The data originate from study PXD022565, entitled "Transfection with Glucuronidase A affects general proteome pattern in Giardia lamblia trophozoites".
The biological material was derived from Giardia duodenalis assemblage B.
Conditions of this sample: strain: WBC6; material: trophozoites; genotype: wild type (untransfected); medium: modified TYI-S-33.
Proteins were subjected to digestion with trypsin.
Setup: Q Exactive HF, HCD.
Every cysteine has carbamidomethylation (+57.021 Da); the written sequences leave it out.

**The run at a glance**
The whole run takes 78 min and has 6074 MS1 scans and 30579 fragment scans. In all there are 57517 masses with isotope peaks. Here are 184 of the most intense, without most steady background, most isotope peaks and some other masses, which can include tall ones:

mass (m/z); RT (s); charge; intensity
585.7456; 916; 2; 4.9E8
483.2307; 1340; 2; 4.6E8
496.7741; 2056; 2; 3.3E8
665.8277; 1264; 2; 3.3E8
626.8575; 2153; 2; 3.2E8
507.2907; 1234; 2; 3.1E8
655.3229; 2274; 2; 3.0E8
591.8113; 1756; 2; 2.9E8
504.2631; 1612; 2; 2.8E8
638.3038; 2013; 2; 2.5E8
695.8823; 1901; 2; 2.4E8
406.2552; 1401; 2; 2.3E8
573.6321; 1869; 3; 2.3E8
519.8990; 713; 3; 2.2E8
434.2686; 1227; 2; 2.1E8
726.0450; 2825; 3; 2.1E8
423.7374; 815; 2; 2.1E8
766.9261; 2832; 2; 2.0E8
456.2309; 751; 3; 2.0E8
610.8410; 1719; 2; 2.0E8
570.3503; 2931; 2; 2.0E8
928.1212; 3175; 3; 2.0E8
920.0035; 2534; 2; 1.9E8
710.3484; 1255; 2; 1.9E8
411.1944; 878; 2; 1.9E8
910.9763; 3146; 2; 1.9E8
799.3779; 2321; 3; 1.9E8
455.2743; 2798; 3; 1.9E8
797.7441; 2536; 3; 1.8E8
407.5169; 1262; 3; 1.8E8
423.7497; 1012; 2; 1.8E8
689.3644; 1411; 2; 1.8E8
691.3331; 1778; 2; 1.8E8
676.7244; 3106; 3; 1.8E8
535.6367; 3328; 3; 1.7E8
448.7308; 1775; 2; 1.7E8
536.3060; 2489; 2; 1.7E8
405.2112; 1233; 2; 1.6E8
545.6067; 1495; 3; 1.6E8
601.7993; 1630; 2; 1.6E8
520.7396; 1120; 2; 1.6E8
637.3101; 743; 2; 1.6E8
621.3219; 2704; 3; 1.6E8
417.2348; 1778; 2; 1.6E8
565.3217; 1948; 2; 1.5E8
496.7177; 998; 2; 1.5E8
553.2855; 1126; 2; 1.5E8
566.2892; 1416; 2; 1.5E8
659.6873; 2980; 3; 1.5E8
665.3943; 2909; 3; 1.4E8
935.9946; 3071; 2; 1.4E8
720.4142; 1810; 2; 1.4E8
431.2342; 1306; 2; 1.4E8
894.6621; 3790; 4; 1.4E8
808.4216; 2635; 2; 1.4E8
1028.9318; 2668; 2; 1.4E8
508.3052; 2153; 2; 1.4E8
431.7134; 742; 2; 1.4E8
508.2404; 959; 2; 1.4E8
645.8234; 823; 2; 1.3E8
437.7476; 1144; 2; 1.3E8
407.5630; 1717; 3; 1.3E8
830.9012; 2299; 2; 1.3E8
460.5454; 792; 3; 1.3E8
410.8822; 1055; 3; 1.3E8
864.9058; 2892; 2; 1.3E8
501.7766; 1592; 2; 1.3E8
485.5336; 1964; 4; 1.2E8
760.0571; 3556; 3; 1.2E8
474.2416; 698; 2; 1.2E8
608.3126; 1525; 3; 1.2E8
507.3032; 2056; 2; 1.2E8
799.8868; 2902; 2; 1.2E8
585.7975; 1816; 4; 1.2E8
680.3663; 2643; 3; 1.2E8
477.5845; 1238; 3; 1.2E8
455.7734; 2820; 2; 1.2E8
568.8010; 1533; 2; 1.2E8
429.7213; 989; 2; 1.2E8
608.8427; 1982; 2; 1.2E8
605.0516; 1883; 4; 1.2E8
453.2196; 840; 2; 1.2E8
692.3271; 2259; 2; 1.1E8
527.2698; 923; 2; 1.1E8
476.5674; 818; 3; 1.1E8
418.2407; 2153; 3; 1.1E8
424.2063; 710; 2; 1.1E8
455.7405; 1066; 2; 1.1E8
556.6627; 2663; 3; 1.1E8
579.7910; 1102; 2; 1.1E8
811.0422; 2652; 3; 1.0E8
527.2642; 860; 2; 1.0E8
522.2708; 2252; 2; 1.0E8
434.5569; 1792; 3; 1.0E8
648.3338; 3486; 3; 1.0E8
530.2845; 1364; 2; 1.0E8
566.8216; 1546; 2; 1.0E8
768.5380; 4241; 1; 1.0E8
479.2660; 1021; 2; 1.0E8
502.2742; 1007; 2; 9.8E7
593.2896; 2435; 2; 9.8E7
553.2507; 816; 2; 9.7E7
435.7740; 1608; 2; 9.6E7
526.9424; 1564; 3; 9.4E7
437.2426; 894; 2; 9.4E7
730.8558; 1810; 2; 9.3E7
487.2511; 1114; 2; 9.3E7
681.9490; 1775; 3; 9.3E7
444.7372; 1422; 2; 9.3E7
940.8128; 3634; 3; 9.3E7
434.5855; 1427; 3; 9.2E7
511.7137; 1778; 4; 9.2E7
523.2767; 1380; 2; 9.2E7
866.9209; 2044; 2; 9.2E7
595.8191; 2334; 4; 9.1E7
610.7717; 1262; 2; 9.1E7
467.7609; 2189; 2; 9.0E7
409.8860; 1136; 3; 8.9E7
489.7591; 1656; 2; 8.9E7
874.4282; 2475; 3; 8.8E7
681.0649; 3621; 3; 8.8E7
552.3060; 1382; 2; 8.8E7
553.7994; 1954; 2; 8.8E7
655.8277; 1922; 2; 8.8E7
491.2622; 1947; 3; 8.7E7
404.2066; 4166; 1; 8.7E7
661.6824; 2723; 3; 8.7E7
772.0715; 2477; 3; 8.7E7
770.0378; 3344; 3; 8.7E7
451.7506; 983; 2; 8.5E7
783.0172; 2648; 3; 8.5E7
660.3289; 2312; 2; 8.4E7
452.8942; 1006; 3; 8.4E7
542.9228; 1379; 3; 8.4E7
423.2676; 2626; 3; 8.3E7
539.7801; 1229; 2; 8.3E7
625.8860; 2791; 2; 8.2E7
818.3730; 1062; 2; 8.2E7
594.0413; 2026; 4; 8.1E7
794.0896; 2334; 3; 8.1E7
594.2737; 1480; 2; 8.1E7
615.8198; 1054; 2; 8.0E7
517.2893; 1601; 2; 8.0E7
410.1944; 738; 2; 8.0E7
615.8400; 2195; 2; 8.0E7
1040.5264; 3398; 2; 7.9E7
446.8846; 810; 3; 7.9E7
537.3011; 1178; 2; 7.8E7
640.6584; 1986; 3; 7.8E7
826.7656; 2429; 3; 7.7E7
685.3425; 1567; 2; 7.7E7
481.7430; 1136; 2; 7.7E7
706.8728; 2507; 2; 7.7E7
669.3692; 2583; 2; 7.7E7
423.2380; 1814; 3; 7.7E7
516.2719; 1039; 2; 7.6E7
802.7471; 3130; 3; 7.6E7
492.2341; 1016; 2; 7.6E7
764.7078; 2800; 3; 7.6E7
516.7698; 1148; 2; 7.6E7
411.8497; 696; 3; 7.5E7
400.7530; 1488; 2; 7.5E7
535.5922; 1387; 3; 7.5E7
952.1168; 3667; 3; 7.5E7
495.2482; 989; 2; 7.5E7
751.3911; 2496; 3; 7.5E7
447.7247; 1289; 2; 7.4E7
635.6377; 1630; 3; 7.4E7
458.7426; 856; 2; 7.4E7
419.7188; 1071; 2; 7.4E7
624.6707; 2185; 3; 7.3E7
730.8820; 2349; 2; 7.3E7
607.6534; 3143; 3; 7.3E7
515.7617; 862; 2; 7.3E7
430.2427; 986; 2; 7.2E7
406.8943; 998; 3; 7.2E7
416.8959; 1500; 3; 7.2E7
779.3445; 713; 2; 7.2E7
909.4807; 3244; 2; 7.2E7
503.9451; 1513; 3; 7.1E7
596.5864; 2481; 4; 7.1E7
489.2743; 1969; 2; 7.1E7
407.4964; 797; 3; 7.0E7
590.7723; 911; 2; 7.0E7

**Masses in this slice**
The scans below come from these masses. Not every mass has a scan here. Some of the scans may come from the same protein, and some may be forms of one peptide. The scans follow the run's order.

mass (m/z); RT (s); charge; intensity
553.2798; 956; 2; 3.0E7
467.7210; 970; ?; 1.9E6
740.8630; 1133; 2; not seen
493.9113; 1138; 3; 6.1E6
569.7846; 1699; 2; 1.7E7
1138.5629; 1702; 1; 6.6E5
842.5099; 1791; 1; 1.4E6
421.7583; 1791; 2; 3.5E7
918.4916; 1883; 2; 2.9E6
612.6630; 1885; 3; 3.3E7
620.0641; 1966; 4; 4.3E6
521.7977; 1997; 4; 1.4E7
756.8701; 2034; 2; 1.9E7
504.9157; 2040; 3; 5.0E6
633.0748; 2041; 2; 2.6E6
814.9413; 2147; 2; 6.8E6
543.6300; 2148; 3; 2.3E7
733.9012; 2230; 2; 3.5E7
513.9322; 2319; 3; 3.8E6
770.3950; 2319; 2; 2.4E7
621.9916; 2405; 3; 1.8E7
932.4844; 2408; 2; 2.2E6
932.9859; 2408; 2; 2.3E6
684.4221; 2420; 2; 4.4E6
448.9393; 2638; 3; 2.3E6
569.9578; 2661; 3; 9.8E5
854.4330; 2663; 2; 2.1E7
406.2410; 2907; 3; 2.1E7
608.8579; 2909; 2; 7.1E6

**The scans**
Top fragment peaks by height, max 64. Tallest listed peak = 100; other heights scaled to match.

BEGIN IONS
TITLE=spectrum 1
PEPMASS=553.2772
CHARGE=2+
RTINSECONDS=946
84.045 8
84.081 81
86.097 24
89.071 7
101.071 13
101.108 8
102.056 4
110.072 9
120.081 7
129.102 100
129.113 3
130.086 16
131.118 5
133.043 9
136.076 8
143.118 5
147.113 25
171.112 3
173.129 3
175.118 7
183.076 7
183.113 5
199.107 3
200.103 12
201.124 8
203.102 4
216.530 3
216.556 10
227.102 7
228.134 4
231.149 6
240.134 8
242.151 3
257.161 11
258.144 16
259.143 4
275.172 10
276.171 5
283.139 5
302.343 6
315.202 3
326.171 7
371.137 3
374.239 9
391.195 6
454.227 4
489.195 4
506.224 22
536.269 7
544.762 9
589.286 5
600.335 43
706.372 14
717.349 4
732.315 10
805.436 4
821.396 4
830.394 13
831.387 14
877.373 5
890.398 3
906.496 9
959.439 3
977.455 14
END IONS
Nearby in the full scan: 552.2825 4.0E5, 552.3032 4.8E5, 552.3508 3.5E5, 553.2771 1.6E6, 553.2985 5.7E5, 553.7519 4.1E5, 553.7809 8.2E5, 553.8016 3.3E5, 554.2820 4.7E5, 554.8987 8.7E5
Best match: KFDDPEVQK (0.99)
Peak identities: 129.102: y1-H2O, 84.081: imm. K-NH3, 600.335: y5, 147.113: y1, 506.224: b4, 258.144: y2-NH3, 130.086: y1-NH3, 977.455: y8, 831.387: b7, 830.394: y7, 101.071: imm. Q, 257.161: y2-H2O, 732.315: b6, 275.172: y2, 374.239: y3, 544.762: p-NH3^2+, 101.108: a1, 84.045: imm. E-H2O, 326.171: int. PEV, 120.081: imm. F, 391.195: b3, 276.171: b2, 489.195: b4-NH3, 259.143: b2-NH3, 454.227: int. PEVQ, 102.056: imm. E, 959.439: b8

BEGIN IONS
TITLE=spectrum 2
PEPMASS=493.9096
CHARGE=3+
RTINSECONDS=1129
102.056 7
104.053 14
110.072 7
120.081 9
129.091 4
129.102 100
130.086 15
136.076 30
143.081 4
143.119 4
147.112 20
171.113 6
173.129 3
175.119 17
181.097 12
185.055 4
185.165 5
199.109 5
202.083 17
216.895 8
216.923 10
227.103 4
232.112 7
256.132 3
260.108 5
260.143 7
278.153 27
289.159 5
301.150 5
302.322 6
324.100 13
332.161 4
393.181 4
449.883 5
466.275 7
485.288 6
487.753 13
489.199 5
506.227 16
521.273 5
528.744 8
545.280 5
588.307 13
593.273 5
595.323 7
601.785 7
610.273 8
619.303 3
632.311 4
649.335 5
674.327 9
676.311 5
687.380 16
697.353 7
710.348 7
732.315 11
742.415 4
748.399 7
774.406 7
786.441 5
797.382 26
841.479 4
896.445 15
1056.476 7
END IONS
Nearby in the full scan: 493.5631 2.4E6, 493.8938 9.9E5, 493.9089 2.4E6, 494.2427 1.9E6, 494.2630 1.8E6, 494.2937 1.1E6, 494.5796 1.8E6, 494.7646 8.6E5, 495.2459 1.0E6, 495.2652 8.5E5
Against scan 1, the neutral mass is about 374.17 Da heavier. The peaks in common include scan 1's b4, b6 and y1. Shifted by that mass: that scan's y2 to 649.335 (y5 here), y3 to 748.399 (y6 here).
Best match: KFDDPEVQKDMK (0.99)
Peak identities: 129.102: y1-H2O, 278.153: y2, 147.112: y1, 506.227: b4, 130.086: y1-NH3, 104.053: imm. M, 487.753: y8^2+, 732.315: b6, 120.081: imm. F, 748.399: y6, 601.785: b10^2+, 697.353: int. PEVQKD, 102.056: imm. E, 649.335: y5, 489.199: b4-NH3, 521.273: y4, 593.273: b10-NH3^2+, 676.311: y11^2+, 632.311: y5-NH3, 393.181: y3
Likely co-fragmented peptide: MKYCVSDEYKR, 3+, precursor 493.56. Ions: 175.119: y1, 260.143: b2, 466.275: y3, 595.323: y4, 710.348: y5, 797.382: y6, 896.445: y7, 1056.476: y8

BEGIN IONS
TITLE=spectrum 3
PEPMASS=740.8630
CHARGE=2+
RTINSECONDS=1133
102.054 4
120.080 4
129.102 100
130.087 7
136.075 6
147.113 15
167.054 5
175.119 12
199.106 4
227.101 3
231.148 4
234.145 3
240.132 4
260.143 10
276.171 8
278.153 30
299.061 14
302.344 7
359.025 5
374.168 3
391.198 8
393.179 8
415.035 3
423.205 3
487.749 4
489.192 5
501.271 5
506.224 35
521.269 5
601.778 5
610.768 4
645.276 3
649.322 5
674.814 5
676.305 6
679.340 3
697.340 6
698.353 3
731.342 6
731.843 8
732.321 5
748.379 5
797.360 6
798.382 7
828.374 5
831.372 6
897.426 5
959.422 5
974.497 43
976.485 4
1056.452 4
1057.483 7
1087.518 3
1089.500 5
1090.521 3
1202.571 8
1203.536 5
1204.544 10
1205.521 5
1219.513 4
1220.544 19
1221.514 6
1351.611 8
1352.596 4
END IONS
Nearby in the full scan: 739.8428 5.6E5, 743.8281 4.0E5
Best match: KFDDPEVQKDMK as its M+1 isotope (0.99)
Peak identities: 129.102: y1-H2O, 974.497: y8, 506.224: b4, 278.153: y2, 147.113: y1, 1204.544: y10, 260.143: y2-H2O, 1351.611: y11, 393.179: y3, 391.198: b3, 731.843: p-NH3^2+, 1202.571: b10, 276.171: b2, 130.087: y1-NH3, 676.305: y11^2+, 831.372: b7, 731.342: p-H2O^2+, 732.321: b6, 521.269: y4, 601.778: b10^2+, 649.322: y5, 489.192: b4-NH3, 199.106: int. PE-CO, 120.080: imm. F, 102.054: imm. E, 487.749: y8^2+, 227.101: int. PE, 374.168: b3-NH3

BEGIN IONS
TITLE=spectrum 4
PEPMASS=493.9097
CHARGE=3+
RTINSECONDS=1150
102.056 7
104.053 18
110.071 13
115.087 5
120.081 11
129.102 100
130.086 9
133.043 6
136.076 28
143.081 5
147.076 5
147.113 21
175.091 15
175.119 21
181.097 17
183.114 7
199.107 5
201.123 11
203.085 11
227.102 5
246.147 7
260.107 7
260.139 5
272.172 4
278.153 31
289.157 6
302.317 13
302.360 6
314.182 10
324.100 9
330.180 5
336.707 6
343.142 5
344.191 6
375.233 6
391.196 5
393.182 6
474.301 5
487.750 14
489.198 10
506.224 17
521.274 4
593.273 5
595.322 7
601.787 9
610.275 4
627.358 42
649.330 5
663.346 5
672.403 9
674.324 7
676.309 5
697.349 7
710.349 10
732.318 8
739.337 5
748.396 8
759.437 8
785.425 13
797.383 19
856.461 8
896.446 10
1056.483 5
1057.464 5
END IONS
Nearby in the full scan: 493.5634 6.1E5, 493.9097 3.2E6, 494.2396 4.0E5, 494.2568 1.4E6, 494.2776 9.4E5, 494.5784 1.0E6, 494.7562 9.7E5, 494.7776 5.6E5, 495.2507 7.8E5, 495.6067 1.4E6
The same precursor as scan 2 and at about the same time. Shared peaks include scan 2's y1, y2, y3, y4, y5, y6, y8^2+ and y11^2+.
Best match: KFDDPEVQKDMK (0.99)
Peak identities: 129.102: y1-H2O, 278.153: y2, 147.113: y1, 104.053: imm. M, 506.224: b4, 487.750: y8^2+, 120.081: imm. F, 489.198: b4-NH3, 601.787: b10^2+, 130.086: y1-NH3, 732.318: b6, 748.396: y6, 102.056: imm. E, 697.349: int. PEVQKD, 393.182: y3, 676.309: y11^2+, 593.273: b10-NH3^2+, 649.330: y5, 391.196: b3, 521.274: y4
Likely co-fragmented peptide: EVSPTVVTR, 2+, precursor 494.28. Ions: 175.119: y1, 375.233: y3, 474.301: y4, 672.403: y6, 759.437: y7

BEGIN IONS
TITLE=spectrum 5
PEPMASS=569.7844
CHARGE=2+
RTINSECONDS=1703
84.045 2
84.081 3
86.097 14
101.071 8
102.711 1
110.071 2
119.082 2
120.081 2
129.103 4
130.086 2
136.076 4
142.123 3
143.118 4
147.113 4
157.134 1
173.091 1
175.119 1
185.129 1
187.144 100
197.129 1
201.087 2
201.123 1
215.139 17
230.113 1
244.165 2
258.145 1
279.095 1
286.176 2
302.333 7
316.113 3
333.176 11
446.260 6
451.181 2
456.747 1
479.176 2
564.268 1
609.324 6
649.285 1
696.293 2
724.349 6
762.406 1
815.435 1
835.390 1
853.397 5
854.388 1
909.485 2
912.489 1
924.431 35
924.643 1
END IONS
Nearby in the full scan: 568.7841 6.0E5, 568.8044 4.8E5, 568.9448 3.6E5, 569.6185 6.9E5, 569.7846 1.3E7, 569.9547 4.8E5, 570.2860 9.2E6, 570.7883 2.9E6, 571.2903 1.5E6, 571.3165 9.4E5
Best match: TIAEDYLGEK (0.99)
Peak identities: 187.144: a2, 924.431: y8, 215.139: b2, 86.097: imm. L/I, 333.176: y3, 609.324: y5, 724.349: y6, 446.260: y4, 853.397: y7, 136.076: imm. Y, 129.103: y1-H2O, 147.113: y1, 316.113: int. AED, 84.081: imm. K-NH3, 201.087: int. AE, 84.045: imm. E-H2O, 479.176: int. AEDY, 130.086: y1-NH3, 286.176: b3, 157.134: int. IA-CO, 173.091: int. AE-CO, 185.129: int. IA, 197.129: b2-H2O, 835.390: y7-H2O, 258.145: y2-H2O, 279.095: int. DY

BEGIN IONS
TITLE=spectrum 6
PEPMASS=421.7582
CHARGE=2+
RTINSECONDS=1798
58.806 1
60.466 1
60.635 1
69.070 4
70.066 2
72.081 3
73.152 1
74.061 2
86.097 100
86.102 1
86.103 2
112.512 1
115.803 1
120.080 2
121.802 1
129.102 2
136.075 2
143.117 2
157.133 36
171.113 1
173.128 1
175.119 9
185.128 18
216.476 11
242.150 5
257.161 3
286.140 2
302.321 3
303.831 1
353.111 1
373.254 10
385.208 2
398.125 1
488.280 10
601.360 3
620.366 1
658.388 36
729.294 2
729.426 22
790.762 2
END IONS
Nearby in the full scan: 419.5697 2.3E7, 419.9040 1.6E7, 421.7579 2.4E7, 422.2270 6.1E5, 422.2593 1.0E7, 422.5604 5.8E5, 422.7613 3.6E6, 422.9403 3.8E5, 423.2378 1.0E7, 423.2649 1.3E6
Best match: IAGLDVVR (0.99)
Peak identities: 86.097: imm. L/I, 658.388: y6, 157.133: a2, 729.426: y7, 185.128: b2, 373.254: y3, 488.280: y4, 175.119: y1, 242.150: b3, 257.161: y2-NH3, 601.360: y5, 72.081: imm. V, 143.117: int. GL-CO, 286.140: int. GLD, 385.208: int. GLDV, 171.113: int. GL

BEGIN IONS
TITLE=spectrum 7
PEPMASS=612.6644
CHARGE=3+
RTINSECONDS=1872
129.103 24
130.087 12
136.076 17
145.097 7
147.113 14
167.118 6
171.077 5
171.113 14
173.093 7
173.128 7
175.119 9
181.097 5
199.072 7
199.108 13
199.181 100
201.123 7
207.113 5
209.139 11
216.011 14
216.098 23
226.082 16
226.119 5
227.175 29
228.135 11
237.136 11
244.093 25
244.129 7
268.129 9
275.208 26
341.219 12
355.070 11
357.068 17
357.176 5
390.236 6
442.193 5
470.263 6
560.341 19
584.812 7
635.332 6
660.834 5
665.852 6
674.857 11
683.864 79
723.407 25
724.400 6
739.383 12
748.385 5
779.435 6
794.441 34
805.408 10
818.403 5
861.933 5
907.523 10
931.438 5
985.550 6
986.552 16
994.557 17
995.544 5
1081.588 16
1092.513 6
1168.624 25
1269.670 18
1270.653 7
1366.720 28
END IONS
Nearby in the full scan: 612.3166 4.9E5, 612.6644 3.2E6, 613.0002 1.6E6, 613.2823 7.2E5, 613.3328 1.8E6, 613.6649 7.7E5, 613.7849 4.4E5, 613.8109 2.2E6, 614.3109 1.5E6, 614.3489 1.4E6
Best match: IINEPTSSSIAYGLDKK (0.99)
Peak identities: 199.181: a2, 683.864: y13^2+, 794.441: y7, 227.175: b2, 1366.720: y13, 275.208: y2, 1168.624: y11, 723.407: y6, 244.093: int. NE, 129.103: y1-H2O, 216.098: int. NE-CO, 560.341: y5, 1269.670: y12, 136.076: imm. Y, 994.557: y9, 1081.588: y10, 226.082: int. NE-H2O, 147.113: y1, 171.113: int. GL, 199.108: int. PT, 739.383: y14-H2O^2+, 130.087: y1-NH3, 341.219: b3, 228.135: int. IN, 674.857: y13-H2O^2+, 805.408: y15^2+, 907.523: y8, 173.128: int. SI-CO, 201.123: int. SI, 584.812: y11^2+, 244.129: int. DK, 635.332: y12^2+, 390.236: y3, 470.263: b4, 442.193: int. NEPT, 748.385: y14^2+, 357.176: int. INE, 181.097: int. PT-H2O

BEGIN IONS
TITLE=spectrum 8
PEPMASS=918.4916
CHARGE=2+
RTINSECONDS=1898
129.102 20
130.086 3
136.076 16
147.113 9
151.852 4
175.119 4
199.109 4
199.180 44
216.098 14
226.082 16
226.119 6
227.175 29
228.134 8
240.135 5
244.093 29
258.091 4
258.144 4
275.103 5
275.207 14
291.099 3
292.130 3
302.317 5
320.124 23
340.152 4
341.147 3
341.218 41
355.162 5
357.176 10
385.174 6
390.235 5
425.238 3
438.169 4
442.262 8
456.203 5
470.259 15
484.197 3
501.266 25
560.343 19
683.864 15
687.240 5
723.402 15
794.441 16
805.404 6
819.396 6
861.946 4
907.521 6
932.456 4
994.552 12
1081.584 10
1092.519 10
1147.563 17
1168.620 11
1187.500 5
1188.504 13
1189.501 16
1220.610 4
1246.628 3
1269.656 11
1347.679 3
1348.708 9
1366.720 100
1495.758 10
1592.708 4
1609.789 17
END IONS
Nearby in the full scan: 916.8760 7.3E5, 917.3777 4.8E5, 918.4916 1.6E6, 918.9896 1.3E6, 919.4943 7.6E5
The same neutral mass as scan 7, at another charge and at about the same time. The peaks in common include that scan's y8, y9, y10, y11, y12, y13, y13^2+ and y15^2+.
Best match: IINEPTSSSIAYGLDKK (0.99)
Peak identities: 1366.720: y13, 199.180: a2, 341.218: b3, 244.093: int. NE, 227.175: b2, 129.102: y1-H2O, 560.343: y5, 1609.789: y15, 136.076: imm. Y, 226.082: int. NE-H2O, 794.441: y7, 683.864: y13^2+, 470.259: b4, 723.402: y6, 275.207: y2, 216.098: int. NE-CO, 994.552: y9, 1168.620: y11, 1269.656: y12, 1495.758: y14, 357.176: int. INE, 1081.584: y10, 147.113: y1, 1348.708: y13-H2O, 228.134: int. IN, 442.262: a4, 907.521: y8, 805.404: y15^2+, 390.235: y3, 199.109: int. PT, 861.946: y16^2+, 341.147: int. NEP, 130.086: y1-NH3, 292.130: int. AYG

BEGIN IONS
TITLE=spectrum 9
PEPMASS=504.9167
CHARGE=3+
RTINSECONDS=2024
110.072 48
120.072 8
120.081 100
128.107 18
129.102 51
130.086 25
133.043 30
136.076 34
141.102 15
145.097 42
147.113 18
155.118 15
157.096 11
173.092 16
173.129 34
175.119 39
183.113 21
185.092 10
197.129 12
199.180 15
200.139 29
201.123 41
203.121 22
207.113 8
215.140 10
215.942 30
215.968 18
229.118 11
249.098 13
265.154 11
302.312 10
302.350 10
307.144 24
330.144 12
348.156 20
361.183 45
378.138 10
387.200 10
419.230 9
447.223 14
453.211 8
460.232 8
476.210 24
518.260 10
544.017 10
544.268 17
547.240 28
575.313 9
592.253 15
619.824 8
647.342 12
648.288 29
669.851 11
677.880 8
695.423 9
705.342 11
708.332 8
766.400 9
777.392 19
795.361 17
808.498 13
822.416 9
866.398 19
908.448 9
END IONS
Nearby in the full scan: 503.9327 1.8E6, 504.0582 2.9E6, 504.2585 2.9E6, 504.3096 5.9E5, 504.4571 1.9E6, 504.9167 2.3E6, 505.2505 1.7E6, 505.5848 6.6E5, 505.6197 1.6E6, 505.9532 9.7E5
Best match: VTPSYVAFTADGER (0.99)
Peak identities: 120.081: imm. F, 361.183: y3, 201.123: b2, 175.119: y1, 173.129: a2, 136.076: imm. Y, 648.288: y6, 547.240: y5, 476.210: y4, 183.113: b2-H2O, 348.156: int. PSY, 866.398: y8, 795.361: y7, 447.223: int. PSYV, 330.144: int. PSY-H2O, 647.342: b6, 518.260: int. PSYVA, 419.230: int. VAFT

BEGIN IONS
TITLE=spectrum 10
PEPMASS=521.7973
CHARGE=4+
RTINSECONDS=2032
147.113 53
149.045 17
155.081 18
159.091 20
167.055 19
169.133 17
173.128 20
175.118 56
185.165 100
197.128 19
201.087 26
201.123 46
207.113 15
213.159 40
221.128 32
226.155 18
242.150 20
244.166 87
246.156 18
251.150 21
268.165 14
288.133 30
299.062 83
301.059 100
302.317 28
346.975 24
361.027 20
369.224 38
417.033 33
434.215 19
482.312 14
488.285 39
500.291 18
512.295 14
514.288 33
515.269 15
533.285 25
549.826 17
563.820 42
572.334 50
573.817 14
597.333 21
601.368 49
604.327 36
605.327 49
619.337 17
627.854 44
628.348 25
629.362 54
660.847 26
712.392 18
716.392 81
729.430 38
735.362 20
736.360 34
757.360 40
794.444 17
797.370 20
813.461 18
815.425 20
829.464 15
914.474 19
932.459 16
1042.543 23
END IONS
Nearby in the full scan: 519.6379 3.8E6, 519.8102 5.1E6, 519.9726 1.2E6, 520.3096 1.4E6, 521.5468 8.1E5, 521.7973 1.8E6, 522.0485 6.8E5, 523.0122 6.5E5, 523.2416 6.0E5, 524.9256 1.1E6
Best match: VINKDGRPFVQLSGTNLPK as its M+1 isotope (0.90)
Peak identities: 185.165: a2, 244.166: y2, 716.392: y7, 629.362: y6, 147.113: y1, 572.334: y5, 627.854: b11^2+, 563.820: b10^2+, 213.159: b2, 488.285: int. FVQL, 514.288: b9^2+, 226.155: y2-H2O, 619.337: b11-NH3^2+

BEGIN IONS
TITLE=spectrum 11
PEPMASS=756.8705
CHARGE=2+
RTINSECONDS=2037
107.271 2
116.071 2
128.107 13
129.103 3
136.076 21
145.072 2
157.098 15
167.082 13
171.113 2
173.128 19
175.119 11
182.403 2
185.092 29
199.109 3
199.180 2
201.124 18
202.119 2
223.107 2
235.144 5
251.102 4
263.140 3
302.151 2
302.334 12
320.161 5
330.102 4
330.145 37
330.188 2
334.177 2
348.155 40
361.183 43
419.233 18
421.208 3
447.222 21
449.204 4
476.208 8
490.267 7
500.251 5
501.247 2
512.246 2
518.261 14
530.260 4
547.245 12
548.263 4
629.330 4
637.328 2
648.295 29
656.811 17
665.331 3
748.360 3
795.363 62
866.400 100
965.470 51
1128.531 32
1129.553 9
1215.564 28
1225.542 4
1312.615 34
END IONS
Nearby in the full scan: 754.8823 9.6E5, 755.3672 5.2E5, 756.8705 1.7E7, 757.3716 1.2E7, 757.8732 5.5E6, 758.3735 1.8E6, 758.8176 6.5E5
Same neutral mass as scan 9, at another charge and at about the same time. The peaks in common include scan 9's b2, y1, y3, y4, y5, y6, y7 and y8.
Best match: VTPSYVAFTADGER (0.99)
Peak identities: 866.400: y8, 795.363: y7, 965.470: y9, 361.183: y3, 348.155: int. PSY, 330.145: int. PSY-H2O, 1312.615: y12, 1128.531: y10, 185.092: int. PS, 648.295: y6, 1215.564: y11, 136.076: imm. Y, 447.222: int. PSYV, 173.128: a2, 201.124: b2, 656.811: y12^2+, 157.098: int. PS-CO, 518.261: int. PSYVA, 167.082: int. PS-H2O, 547.245: y5, 175.119: y1, 476.208: y4, 235.144: int. YV-CO, 320.161: int. AFT, 251.102: int. SY, 530.260: b5-H2O, 629.330: b6-H2O, 449.204: int. TPSY, 665.331: int. PSYVAF, 263.140: int. YV, 748.360: p-NH3^2+, 199.109: int. TP, 421.208: int. SYVA, 334.177: int. YVA, 302.151: int. AFT-H2O, 171.113: int. VA, 223.107: int. SY-CO

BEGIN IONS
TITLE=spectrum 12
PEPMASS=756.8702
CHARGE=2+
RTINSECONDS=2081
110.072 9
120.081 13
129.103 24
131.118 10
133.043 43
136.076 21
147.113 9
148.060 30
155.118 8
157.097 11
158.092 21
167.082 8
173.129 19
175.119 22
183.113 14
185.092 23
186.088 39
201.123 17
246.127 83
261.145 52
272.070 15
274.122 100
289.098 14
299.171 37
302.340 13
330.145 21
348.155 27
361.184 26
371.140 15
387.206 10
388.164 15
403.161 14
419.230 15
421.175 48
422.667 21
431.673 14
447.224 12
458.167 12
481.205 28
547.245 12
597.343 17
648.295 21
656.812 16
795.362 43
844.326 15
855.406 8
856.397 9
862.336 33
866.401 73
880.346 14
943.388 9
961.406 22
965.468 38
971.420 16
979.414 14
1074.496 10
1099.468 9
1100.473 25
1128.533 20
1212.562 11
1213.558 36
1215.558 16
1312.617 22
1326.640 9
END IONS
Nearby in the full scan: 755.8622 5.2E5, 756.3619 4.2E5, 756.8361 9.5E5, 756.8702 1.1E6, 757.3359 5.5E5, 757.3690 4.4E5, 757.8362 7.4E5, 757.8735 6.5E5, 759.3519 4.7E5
Same precursor as scan 11. The peaks in common include scan 11's y6, y7, y8, y9, y10, y11, y12 and y12^2+.
Best match: VTPSYVAFTADGER (0.99)
Peak identities: 866.401: y8, 795.362: y7, 965.468: y9, 348.155: int. PSY, 361.184: y3, 175.119: y1, 1312.617: y12, 648.295: y6, 136.076: imm. Y, 330.145: int. PSY-H2O, 158.092: y1-NH3, 1128.533: y10, 173.129: a2, 201.123: b2, 1215.558: y11, 656.812: y12^2+, 419.230: int. VAFT, 183.113: b2-H2O, 120.081: imm. F, 447.224: int. PSYV, 547.245: y5
Likely co-fragmented peptide: NAILEDMKEYER, 2+, precursor 755.86. Ions: 186.088: b2, 299.171: b3, 855.406: y6, 1099.468: y8, 1212.562: y9

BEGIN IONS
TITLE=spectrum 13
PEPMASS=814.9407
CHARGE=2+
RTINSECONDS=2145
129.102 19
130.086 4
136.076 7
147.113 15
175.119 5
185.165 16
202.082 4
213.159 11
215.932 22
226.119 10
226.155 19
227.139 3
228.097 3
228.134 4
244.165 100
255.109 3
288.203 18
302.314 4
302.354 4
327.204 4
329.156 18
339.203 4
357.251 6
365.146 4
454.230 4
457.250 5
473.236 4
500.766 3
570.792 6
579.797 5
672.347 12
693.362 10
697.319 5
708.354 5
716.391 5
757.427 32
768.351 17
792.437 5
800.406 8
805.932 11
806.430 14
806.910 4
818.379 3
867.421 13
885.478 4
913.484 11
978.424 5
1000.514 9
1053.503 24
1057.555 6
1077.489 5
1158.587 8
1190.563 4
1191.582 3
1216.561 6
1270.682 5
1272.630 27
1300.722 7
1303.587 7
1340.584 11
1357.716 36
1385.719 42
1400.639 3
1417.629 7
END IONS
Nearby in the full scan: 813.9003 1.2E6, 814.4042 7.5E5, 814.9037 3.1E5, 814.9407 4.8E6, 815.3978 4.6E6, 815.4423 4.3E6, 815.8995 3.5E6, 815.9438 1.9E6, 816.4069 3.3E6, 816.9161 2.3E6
Best match: DGRPFVQLSGTNLPK (0.99)
Peak identities: 244.165: y2, 1385.719: b13, 1357.716: a13, 757.427: y14^2+, 1272.630: b12, 129.102: y1-H2O, 226.155: y2-H2O, 329.156: b3, 147.113: y1, 806.430: p-NH3^2+, 672.347: b6, 913.484: b8, 805.932: p-H2O^2+, 693.362: b13^2+, 1000.514: b9, 1158.587: b11, 800.406: b7, 1300.722: y12, 357.251: y3, 570.792: b11-H2O^2+, 1057.555: b10, 716.391: y7, 579.797: b11^2+, 457.250: b8^2+, 130.086: y1-NH3, 228.134: int. VQ, 500.766: b9^2+, 227.139: y2-NH3
Likely co-fragmented peptide: VLNSYWVAQDGSYK, 2+, precursor 815.40. Ions: 213.159: b2, 327.204: b3, 454.230: y4, 697.319: y6, 768.351: y7, 867.421: y8, 1053.503: y9, 1216.561: y10, 1303.587: y11, 1417.629: y12

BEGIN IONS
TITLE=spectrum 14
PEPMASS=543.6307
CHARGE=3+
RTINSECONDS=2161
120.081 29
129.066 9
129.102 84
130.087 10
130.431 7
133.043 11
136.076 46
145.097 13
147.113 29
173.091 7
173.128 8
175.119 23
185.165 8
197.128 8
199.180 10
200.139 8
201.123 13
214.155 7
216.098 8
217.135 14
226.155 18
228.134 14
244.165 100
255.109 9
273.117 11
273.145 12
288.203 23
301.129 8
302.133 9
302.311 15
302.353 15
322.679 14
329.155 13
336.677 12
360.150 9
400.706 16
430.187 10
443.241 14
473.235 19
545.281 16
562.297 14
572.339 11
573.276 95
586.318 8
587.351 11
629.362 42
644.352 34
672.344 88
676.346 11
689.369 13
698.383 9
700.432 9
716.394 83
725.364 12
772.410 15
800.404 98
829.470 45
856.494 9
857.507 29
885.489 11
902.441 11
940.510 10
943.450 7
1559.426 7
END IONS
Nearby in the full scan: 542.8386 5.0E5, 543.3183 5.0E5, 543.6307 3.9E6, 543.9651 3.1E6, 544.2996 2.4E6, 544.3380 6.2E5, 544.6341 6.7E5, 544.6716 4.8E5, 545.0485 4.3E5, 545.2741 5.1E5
The same neutral mass as scan 13, in a different charge state and at about the same time. Shared peaks include that scan's b3, b6, b7, y1, y2 and y7.
Best match: DGRPFVQLSGTNLPK (0.99)
Peak identities: 244.165: y2, 800.404: b7, 573.276: b5, 672.344: b6, 129.102: y1-H2O, 716.394: y7, 829.470: y8, 629.362: y6, 644.352: a6, 147.113: y1, 120.081: imm. F, 226.155: y2-H2O, 545.281: a5, 400.706: b7^2+, 772.410: a7, 228.134: int. VQ, 329.155: b3, 201.123: int. LS, 336.677: b6^2+, 273.117: int. GTN, 572.339: y5, 130.087: y1-NH3, 940.510: y9-NH3, 360.150: int. SGTN, 255.109: int. GTN-H2O, 698.383: y7-H2O, 200.139: int. VQ-CO, 173.128: int. LS-CO, 216.098: int. TN

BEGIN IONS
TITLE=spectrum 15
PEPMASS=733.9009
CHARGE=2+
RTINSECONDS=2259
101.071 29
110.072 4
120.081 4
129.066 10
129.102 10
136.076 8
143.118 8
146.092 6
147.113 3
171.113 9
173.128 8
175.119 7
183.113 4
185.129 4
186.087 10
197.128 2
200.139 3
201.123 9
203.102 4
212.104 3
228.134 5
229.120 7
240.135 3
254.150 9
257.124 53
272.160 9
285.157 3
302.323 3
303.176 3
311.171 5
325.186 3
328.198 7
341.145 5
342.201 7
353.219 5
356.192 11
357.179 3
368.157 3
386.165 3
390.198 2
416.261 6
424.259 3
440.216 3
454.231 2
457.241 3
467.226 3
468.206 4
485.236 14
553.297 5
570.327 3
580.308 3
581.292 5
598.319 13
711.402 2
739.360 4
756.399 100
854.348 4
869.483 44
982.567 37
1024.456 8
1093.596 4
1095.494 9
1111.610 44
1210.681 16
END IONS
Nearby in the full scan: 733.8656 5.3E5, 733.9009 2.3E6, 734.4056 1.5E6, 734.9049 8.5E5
Best match: AGQVEIIPNELGAR (0.99)
Peak identities: 756.399: y7, 257.124: b3, 869.483: y8, 1111.610: y10, 982.567: y9, 101.071: a2, 1210.681: y11, 485.236: b5, 598.319: b6, 356.192: b4, 186.087: int. GQ, 129.066: b2, 171.113: int. LG, 201.123: int. VE-CO, 143.118: int. LG-CO, 175.119: y1, 328.198: a4, 229.120: int. VE, 342.201: int. VEI, 416.261: y4, 341.145: int. PNE, 228.134: int. QV, 581.292: b6-NH3, 1093.596: y10-H2O, 468.206: b5-NH3, 467.226: b5-H2O, 325.186: int. IPN, 200.139: int. QV-CO, 580.308: b6-H2O, 285.157: int. GQV, 212.104: int. PN, 357.179: int. QVE, 570.327: a6, 457.241: a5, 303.176: y3, 454.231: int. IPNE, 711.402: b7

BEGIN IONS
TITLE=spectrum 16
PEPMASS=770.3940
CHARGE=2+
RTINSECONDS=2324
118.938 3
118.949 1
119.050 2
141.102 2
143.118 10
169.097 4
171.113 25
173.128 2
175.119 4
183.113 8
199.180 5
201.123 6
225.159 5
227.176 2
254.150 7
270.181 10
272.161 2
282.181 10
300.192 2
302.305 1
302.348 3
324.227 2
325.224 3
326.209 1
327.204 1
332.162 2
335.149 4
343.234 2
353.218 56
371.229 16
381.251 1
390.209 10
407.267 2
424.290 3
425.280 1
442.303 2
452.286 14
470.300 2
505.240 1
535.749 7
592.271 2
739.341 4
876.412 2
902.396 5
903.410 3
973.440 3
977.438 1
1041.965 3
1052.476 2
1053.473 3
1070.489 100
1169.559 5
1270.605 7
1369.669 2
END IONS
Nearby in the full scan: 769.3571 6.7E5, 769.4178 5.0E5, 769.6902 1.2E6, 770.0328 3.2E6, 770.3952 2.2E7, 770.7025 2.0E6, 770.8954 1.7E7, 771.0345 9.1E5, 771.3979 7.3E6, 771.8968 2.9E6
Best match: AVVTVPAYFSDSQR (0.99)
Peak identities: 1070.489: y9, 353.218: b4-H2O, 171.113: b2, 371.229: b4, 452.286: b5-H2O, 143.118: a2, 390.209: y3, 270.181: b3, 282.181: int. VVT-H2O, 183.113: int. VT-H2O, 1270.605: y11, 535.749: y9^2+, 201.123: int. VT, 902.396: y7, 1169.559: y10, 169.097: int. PA, 739.341: y6, 175.119: y1, 973.440: y8, 173.128: int. VT-CO, 1052.476: y9-H2O, 300.192: int. VVT, 343.234: a4, 442.303: a5, 141.102: int. PA-CO, 332.162: int. PAY, 470.300: b5, 592.271: y5, 1369.669: y12, 505.240: y4

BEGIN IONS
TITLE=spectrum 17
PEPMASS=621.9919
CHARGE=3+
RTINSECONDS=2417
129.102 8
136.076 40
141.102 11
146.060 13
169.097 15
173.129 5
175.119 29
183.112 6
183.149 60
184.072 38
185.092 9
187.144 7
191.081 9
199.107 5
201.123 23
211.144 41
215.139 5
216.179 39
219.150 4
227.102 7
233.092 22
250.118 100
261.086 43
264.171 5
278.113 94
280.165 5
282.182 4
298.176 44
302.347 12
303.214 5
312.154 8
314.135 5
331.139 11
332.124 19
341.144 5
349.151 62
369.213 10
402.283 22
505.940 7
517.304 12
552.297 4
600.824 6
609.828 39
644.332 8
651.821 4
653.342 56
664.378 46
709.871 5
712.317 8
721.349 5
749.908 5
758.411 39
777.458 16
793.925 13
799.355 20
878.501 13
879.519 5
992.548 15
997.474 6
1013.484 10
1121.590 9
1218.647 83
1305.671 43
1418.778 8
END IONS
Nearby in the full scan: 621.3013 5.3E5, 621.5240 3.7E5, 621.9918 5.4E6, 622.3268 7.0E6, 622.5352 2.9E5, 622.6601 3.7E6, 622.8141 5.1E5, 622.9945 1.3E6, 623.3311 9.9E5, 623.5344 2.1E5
Best match: NYAPISPENTIFDVKR (0.99)
Peak identities: 250.118: a2, 278.113: b2, 1218.647: y10, 349.151: b3, 183.149: int. PI-CO, 653.342: y11^2+, 664.378: y5, 298.176: int. PIS, 261.086: b2-NH3, 1305.671: y11, 211.144: int. PI, 136.076: imm. Y, 609.828: y10^2+, 758.411: y13^2+, 175.119: y1, 201.123: int. IS, 402.283: y3, 332.124: b3-NH3, 777.458: y6, 169.097: int. AP, 992.548: y8, 878.501: y7, 793.925: y14^2+, 517.304: y4, 331.139: b3-H2O, 141.102: int. AP-CO, 369.213: int. APIS, 185.092: int. SP, 1121.590: y9, 1418.778: y12, 644.332: y11-H2O^2+, 227.102: int. PE, 187.144: int. TI-CO, 505.940: y13^3+, 600.824: y10-H2O^2+, 183.112: int. IS-H2O, 303.214: y2, 280.165: int. PIS-H2O, 749.908: y13-NH3^2+, 215.139: int. TI, 314.135: int. SPE, 199.107: int. PE-CO, 341.144: int. PEN, 709.871: y12^2+, 173.129: int. IS-CO, 282.182: int. API, 552.297: y9-H2O^2+

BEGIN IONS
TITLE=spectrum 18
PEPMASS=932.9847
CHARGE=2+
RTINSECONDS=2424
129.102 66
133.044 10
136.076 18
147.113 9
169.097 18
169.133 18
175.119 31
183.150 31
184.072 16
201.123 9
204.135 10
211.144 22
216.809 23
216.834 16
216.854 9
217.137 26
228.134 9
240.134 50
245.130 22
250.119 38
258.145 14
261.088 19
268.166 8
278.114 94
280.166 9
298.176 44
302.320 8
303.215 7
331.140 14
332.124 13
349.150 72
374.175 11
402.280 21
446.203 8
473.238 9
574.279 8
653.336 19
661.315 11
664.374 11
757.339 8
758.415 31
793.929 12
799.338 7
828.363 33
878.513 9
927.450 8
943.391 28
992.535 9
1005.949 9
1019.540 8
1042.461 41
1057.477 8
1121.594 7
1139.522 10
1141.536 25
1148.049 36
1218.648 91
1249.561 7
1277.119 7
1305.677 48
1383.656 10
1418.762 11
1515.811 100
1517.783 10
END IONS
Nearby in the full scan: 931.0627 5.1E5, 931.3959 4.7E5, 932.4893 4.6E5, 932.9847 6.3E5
Best match: NYAPISPENTIFDVKR as its M+1 isotope (0.99)
Peak identities: 1515.811: y13, 278.114: b2, 1218.648: y10, 349.150: b3, 1305.677: y11, 298.176: int. PIS, 250.119: a2, 183.150: int. PI-CO, 175.119: y1, 758.415: y13^2+, 211.144: int. PI, 402.280: y3, 653.336: y11^2+, 261.088: b2-NH3, 169.097: int. AP, 136.076: imm. Y, 331.140: b3-H2O, 332.124: b3-NH3, 793.929: y14^2+, 664.374: y5, 1418.762: y12, 280.166: int. PIS-H2O, 201.123: int. IS, 878.513: y7, 446.203: b4, 1121.594: y9, 303.215: y2

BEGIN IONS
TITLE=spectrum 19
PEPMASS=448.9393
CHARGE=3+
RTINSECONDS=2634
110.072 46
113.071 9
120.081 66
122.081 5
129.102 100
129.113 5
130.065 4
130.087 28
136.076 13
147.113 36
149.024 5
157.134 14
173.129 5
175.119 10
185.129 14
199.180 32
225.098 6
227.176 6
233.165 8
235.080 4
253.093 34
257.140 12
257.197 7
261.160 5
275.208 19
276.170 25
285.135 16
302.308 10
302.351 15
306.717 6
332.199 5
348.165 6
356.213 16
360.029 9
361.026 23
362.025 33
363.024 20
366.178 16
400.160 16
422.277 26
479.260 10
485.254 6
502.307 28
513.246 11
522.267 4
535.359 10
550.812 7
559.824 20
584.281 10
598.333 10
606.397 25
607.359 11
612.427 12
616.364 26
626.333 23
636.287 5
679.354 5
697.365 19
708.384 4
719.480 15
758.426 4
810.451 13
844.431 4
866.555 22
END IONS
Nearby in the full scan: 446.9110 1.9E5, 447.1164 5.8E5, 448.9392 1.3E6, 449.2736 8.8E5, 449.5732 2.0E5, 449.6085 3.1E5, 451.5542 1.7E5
Best match: LLDHFIAIFKK (0.99)
Peak identities: 129.102: y1-H2O, 120.081: imm. F, 110.072: imm. H, 147.113: y1, 253.093: int. DH, 199.180: a2, 130.087: y1-NH3, 502.307: y8^2+, 616.364: y10^2+, 422.277: y3, 276.170: int. FK, 606.397: y5, 626.333: b5, 866.555: y7, 559.824: y9^2+, 275.208: y2, 400.160: int. DHF, 366.178: int. LDH, 285.135: int. HF, 719.480: y6, 185.129: int. IA, 157.134: int. IA-CO, 810.451: b7, 257.140: int. HF-CO, 607.359: y10-H2O^2+, 513.246: int. LDHF, 535.359: y4, 479.260: b4, 598.333: a5, 233.165: int. FI-CO, 550.812: y9-H2O^2+, 257.197: y2-H2O, 225.098: int. DH-CO, 227.176: b2, 332.199: int. FIA, 261.160: int. FI

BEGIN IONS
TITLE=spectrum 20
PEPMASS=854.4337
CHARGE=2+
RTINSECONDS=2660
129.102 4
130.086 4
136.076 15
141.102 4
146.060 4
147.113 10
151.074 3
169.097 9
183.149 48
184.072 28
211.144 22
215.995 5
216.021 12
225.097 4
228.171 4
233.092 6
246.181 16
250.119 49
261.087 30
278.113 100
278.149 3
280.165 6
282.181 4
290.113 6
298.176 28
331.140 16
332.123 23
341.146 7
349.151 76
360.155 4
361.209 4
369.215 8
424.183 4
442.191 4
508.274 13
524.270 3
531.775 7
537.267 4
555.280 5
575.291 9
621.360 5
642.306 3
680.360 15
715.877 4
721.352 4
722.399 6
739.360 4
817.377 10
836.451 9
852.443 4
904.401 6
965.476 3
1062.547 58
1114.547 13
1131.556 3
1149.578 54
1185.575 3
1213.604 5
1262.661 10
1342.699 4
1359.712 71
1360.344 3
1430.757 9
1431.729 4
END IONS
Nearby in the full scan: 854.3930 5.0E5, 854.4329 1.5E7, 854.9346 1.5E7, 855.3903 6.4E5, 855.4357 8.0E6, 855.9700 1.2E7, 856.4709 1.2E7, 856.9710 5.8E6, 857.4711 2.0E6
Relative to scan 17, this peptide measures about 156.10 Da lighter. Recurring here: scan 17's b2 and b3. Shifted by that mass: that scan's y2 to 147.113 (y1 here), y3 to 246.181 (y2 here), y4 to 361.209 (y3 here), y5 to 508.274 (y4 here), y6 to 621.360 (y5 here).
Best match: NYAPISPENTIFDVK (0.99)
Peak identities: 278.113: b2, 349.151: b3, 1359.712: y12, 1062.547: y9, 1149.578: y10, 250.119: a2, 183.149: int. PI-CO, 261.087: b2-NH3, 298.176: int. PIS, 332.123: b3-NH3, 211.144: int. PI, 246.181: y2, 331.140: b3-H2O, 680.360: y12^2+, 136.076: imm. Y, 508.274: y4, 1262.661: y11, 147.113: y1, 836.451: y7, 575.291: y10^2+, 169.097: int. AP, 1430.757: y13, 369.215: int. APIS, 341.146: int. PEN, 531.775: y9^2+, 280.165: int. PIS-H2O, 555.280: int. PENTI, 621.360: y5, 130.086: y1-NH3, 715.877: y13^2+, 129.102: y1-H2O, 1342.699: y12-NH3, 282.181: int. API, 361.209: y3, 442.191: int. PENT, 228.171: y2-H2O, 141.102: int. AP-CO, 524.270: int. PISPE, 1131.556: y10-H2O

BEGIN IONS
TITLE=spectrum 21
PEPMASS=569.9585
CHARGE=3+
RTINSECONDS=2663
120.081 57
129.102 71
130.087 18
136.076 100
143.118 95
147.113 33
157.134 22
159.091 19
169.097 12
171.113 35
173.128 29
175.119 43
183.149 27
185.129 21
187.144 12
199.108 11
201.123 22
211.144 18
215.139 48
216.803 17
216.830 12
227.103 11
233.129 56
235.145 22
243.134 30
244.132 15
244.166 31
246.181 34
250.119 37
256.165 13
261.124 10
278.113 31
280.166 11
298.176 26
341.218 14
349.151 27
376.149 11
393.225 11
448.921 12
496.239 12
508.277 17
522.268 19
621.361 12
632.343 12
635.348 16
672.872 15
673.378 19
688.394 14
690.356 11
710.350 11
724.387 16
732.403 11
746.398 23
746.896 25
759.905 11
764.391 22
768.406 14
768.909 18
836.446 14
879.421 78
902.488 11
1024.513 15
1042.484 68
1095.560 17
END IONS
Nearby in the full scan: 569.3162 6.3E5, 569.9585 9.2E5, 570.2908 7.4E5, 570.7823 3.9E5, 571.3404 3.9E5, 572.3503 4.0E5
Same neutral mass as scan 20, at another charge and at about the same time. Shared peaks include scan 20's b2, b3, y1, y2, y4, y5 and y7.
Best match: NYAPISPENTIFDVK (0.99)
Peak identities: 136.076: imm. Y, 129.102: y1-H2O, 120.081: imm. F, 250.119: a2, 246.181: y2, 147.113: y1, 278.113: b2, 349.151: b3, 298.176: int. PIS, 130.087: y1-NH3, 508.277: y4, 836.446: y7, 621.361: y5, 280.166: int. PIS-H2O

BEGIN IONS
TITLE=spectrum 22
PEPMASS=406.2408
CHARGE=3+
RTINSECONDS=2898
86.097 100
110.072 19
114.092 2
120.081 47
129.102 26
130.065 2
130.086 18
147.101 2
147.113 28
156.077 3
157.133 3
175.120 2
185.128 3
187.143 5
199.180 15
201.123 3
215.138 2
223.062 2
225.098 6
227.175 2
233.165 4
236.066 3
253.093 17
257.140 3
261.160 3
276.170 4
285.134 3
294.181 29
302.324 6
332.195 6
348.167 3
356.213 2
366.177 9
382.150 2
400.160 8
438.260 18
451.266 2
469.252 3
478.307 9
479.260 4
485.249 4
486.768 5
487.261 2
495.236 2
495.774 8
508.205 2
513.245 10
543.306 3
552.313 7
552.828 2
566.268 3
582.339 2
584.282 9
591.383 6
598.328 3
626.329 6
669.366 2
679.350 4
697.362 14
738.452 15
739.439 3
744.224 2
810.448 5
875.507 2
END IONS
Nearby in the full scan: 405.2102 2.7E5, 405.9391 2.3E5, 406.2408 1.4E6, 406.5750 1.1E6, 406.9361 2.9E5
Compared with scan 19, the neutral mass is about 128.10 Da lighter. Shared peaks include scan 19's b2, b4, b5, b7 and y1. Shifted by that mass, divided by the ion's charge: scan 19's y3 to 294.181 (y2 here), y5 to 478.307 (y4 here), y6 to 591.383 (y5 here), y7 to 738.452 (y6 here), y8^2+ to 438.260 (y7^2+ here).
Best match: LLDHFIAIFK (0.99)
Peak identities: 86.097: imm. L/I, 120.081: imm. F, 294.181: y2, 147.113: y1, 129.102: y1-H2O, 110.072: imm. H, 438.260: y7^2+, 130.086: y1-NH3, 253.093: int. DH, 199.180: a2, 738.452: y6, 513.245: int. LDHF, 366.177: int. LDH, 478.307: y4, 400.160: int. DHF, 495.774: y8^2+, 552.313: y9^2+, 332.195: int. FIA, 225.098: int. DH-CO, 591.383: y5, 626.329: b5, 486.768: y8-H2O^2+, 810.448: b7, 233.165: int. FI-CO, 276.170: y2-H2O, 479.260: b4, 469.252: int. HFIA, 157.133: int. IA-CO, 185.128: int. IA, 285.134: int. HF, 543.306: y9-H2O^2+, 261.160: int. FI, 257.140: int. HF-CO, 227.175: b2, 451.266: a4, 875.507: y7, 487.261: y8-NH3^2+

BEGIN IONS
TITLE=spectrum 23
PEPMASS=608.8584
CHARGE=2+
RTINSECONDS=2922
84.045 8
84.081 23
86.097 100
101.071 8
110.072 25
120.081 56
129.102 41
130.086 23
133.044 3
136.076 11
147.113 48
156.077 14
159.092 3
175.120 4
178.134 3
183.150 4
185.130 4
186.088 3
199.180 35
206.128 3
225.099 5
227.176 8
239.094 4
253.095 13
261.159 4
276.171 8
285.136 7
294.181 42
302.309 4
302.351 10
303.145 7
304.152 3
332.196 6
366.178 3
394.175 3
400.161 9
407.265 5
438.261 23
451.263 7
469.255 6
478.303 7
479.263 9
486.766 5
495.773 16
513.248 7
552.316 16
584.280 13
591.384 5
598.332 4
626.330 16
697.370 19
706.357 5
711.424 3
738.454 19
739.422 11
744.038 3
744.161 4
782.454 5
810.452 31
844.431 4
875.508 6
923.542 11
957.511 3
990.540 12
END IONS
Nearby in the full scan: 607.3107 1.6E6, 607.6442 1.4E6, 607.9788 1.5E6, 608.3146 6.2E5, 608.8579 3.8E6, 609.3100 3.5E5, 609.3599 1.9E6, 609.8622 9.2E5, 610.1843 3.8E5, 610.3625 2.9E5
The same neutral mass as scan 22, in a different charge state and at about the same time. The peaks in common include that scan's y2, y4, y5, y6, y7, y7^2+, y8^2+ and y9^2+.
Best match: LLDHFIAIFK (0.99)
Peak identities: 86.097: imm. L/I, 120.081: imm. F, 147.113: y1, 294.181: y2, 129.102: y1-H2O, 199.180: a2, 810.452: b7, 110.072: imm. H, 84.081: imm. K-NH3, 438.261: y7^2+, 130.086: y1-NH3, 738.454: y6, 495.773: y8^2+, 552.316: y9^2+, 626.330: b5, 253.095: int. DH, 990.540: y8, 923.542: b8, 400.161: int. DHF, 479.263: b4, 227.176: b2, 276.171: y2-H2O, 513.248: int. LDHF, 451.263: a4, 478.303: y4, 285.136: int. HF, 875.508: y7, 332.196: int. FIA, 469.255: int. HFIA, 407.265: y3, 591.384: y5, 782.454: a7, 225.099: int. DH-CO, 486.766: y8-H2O^2+, 598.332: a5, 261.159: int. FI, 185.130: int. IA, 366.178: int. LDH

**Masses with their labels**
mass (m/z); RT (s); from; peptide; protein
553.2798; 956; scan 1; KFDDPEVQK; Bip/Heat shock protein 70 / Zinc finger/ C3HC4 type (A0A132P0C8)
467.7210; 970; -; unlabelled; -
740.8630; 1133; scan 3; KFDDPEVQKDMK as its M+1 isotope; Bip/Heat shock protein 70 / Zinc finger/ C3HC4 type (A0A132P0C8)
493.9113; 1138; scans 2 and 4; KFDDPEVQKDMK; Bip/Heat shock protein 70 / Zinc finger/ C3HC4 type (A0A132P0C8)
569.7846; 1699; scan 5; TIAEDYLGEK; Bip/Heat shock protein 70 / Zinc finger/ C3HC4 type (A0A132P0C8)
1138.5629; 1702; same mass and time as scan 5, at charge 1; TIAEDYLGEK; Bip/Heat shock protein 70 / Zinc finger/ C3HC4 type (A0A132P0C8)
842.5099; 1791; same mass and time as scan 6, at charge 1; IAGLDVVR; Bip/Heat shock protein 70 / Zinc finger/ C3HC4 type (A0A132P0C8)
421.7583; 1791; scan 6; IAGLDVVR; Bip/Heat shock protein 70 / Zinc finger/ C3HC4 type (A0A132P0C8)
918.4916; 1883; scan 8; IINEPTSSSIAYGLDKK; Bip/Heat shock protein 70 / Zinc finger/ C3HC4 type (A0A132P0C8)
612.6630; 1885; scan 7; IINEPTSSSIAYGLDKK; Bip/Heat shock protein 70 / Zinc finger/ C3HC4 type (A0A132P0C8)
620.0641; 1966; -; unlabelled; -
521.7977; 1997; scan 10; VINKDGRPFVQLSGTNLPK as its M+1 isotope; -
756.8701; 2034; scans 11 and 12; VTPSYVAFTADGER; Bip/Heat shock protein 70 / Zinc finger/ C3HC4 type (A0A132P0C8)
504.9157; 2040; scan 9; VTPSYVAFTADGER; Bip/Heat shock protein 70 / Zinc finger/ C3HC4 type (A0A132P0C8)
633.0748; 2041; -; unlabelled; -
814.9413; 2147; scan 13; DGRPFVQLSGTNLPK; Bip/Heat shock protein 70 / Zinc finger/ C3HC4 type (A0A132P0C8)
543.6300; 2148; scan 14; DGRPFVQLSGTNLPK; Bip/Heat shock protein 70 / Zinc finger/ C3HC4 type (A0A132P0C8)
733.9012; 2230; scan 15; AGQVEIIPNELGAR; Bip/Heat shock protein 70 / Zinc finger/ C3HC4 type (A0A132P0C8)
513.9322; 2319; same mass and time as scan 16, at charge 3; AVVTVPAYFSDSQR; Bip/Heat shock protein 70 / Zinc finger/ C3HC4 type (A0A132P0C8)
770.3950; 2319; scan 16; AVVTVPAYFSDSQR; Bip/Heat shock protein 70 / Zinc finger/ C3HC4 type (A0A132P0C8)
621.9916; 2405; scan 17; NYAPISPENTIFDVKR; Bip/Heat shock protein 70 / Zinc finger/ C3HC4 type (A0A132P0C8)
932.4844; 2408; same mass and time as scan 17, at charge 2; NYAPISPENTIFDVKR; Bip/Heat shock protein 70 / Zinc finger/ C3HC4 type (A0A132P0C8)
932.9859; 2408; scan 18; NYAPISPENTIFDVKR as its M+1 isotope; Bip/Heat shock protein 70 / Zinc finger/ C3HC4 type (A0A132P0C8)
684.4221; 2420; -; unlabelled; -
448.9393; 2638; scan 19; LLDHFIAIFKK; Bip/Heat shock protein 70 / Zinc finger/ C3HC4 type (A0A132P0C8)
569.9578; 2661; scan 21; NYAPISPENTIFDVK; Bip/Heat shock protein 70 / Zinc finger/ C3HC4 type (A0A132P0C8)
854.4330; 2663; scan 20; NYAPISPENTIFDVK; Bip/Heat shock protein 70 / Zinc finger/ C3HC4 type (A0A132P0C8)
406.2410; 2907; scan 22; LLDHFIAIFK; Bip/Heat shock protein 70 / Zinc finger/ C3HC4 type (A0A132P0C8)
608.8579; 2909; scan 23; LLDHFIAIFK; Bip/Heat shock protein 70 / Zinc finger/ C3HC4 type (A0A132P0C8)

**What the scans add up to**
- Scans 1, 2, 3, 4, 5, 6, 7, 8, 9, 11, 12, 13, 14, 15, 16, 17, 18, 19, 20, 21, 22 and 23: 13 peptides of Bip/Heat shock protein 70 / Zinc finger/ C3HC4 type (QR46_0237, A0A132P0C8). These scans cover residues 48-75, 83-98, 103-114, 124-138, 160-169, 173-186, 195-219 and 272-282 of its 678 residues.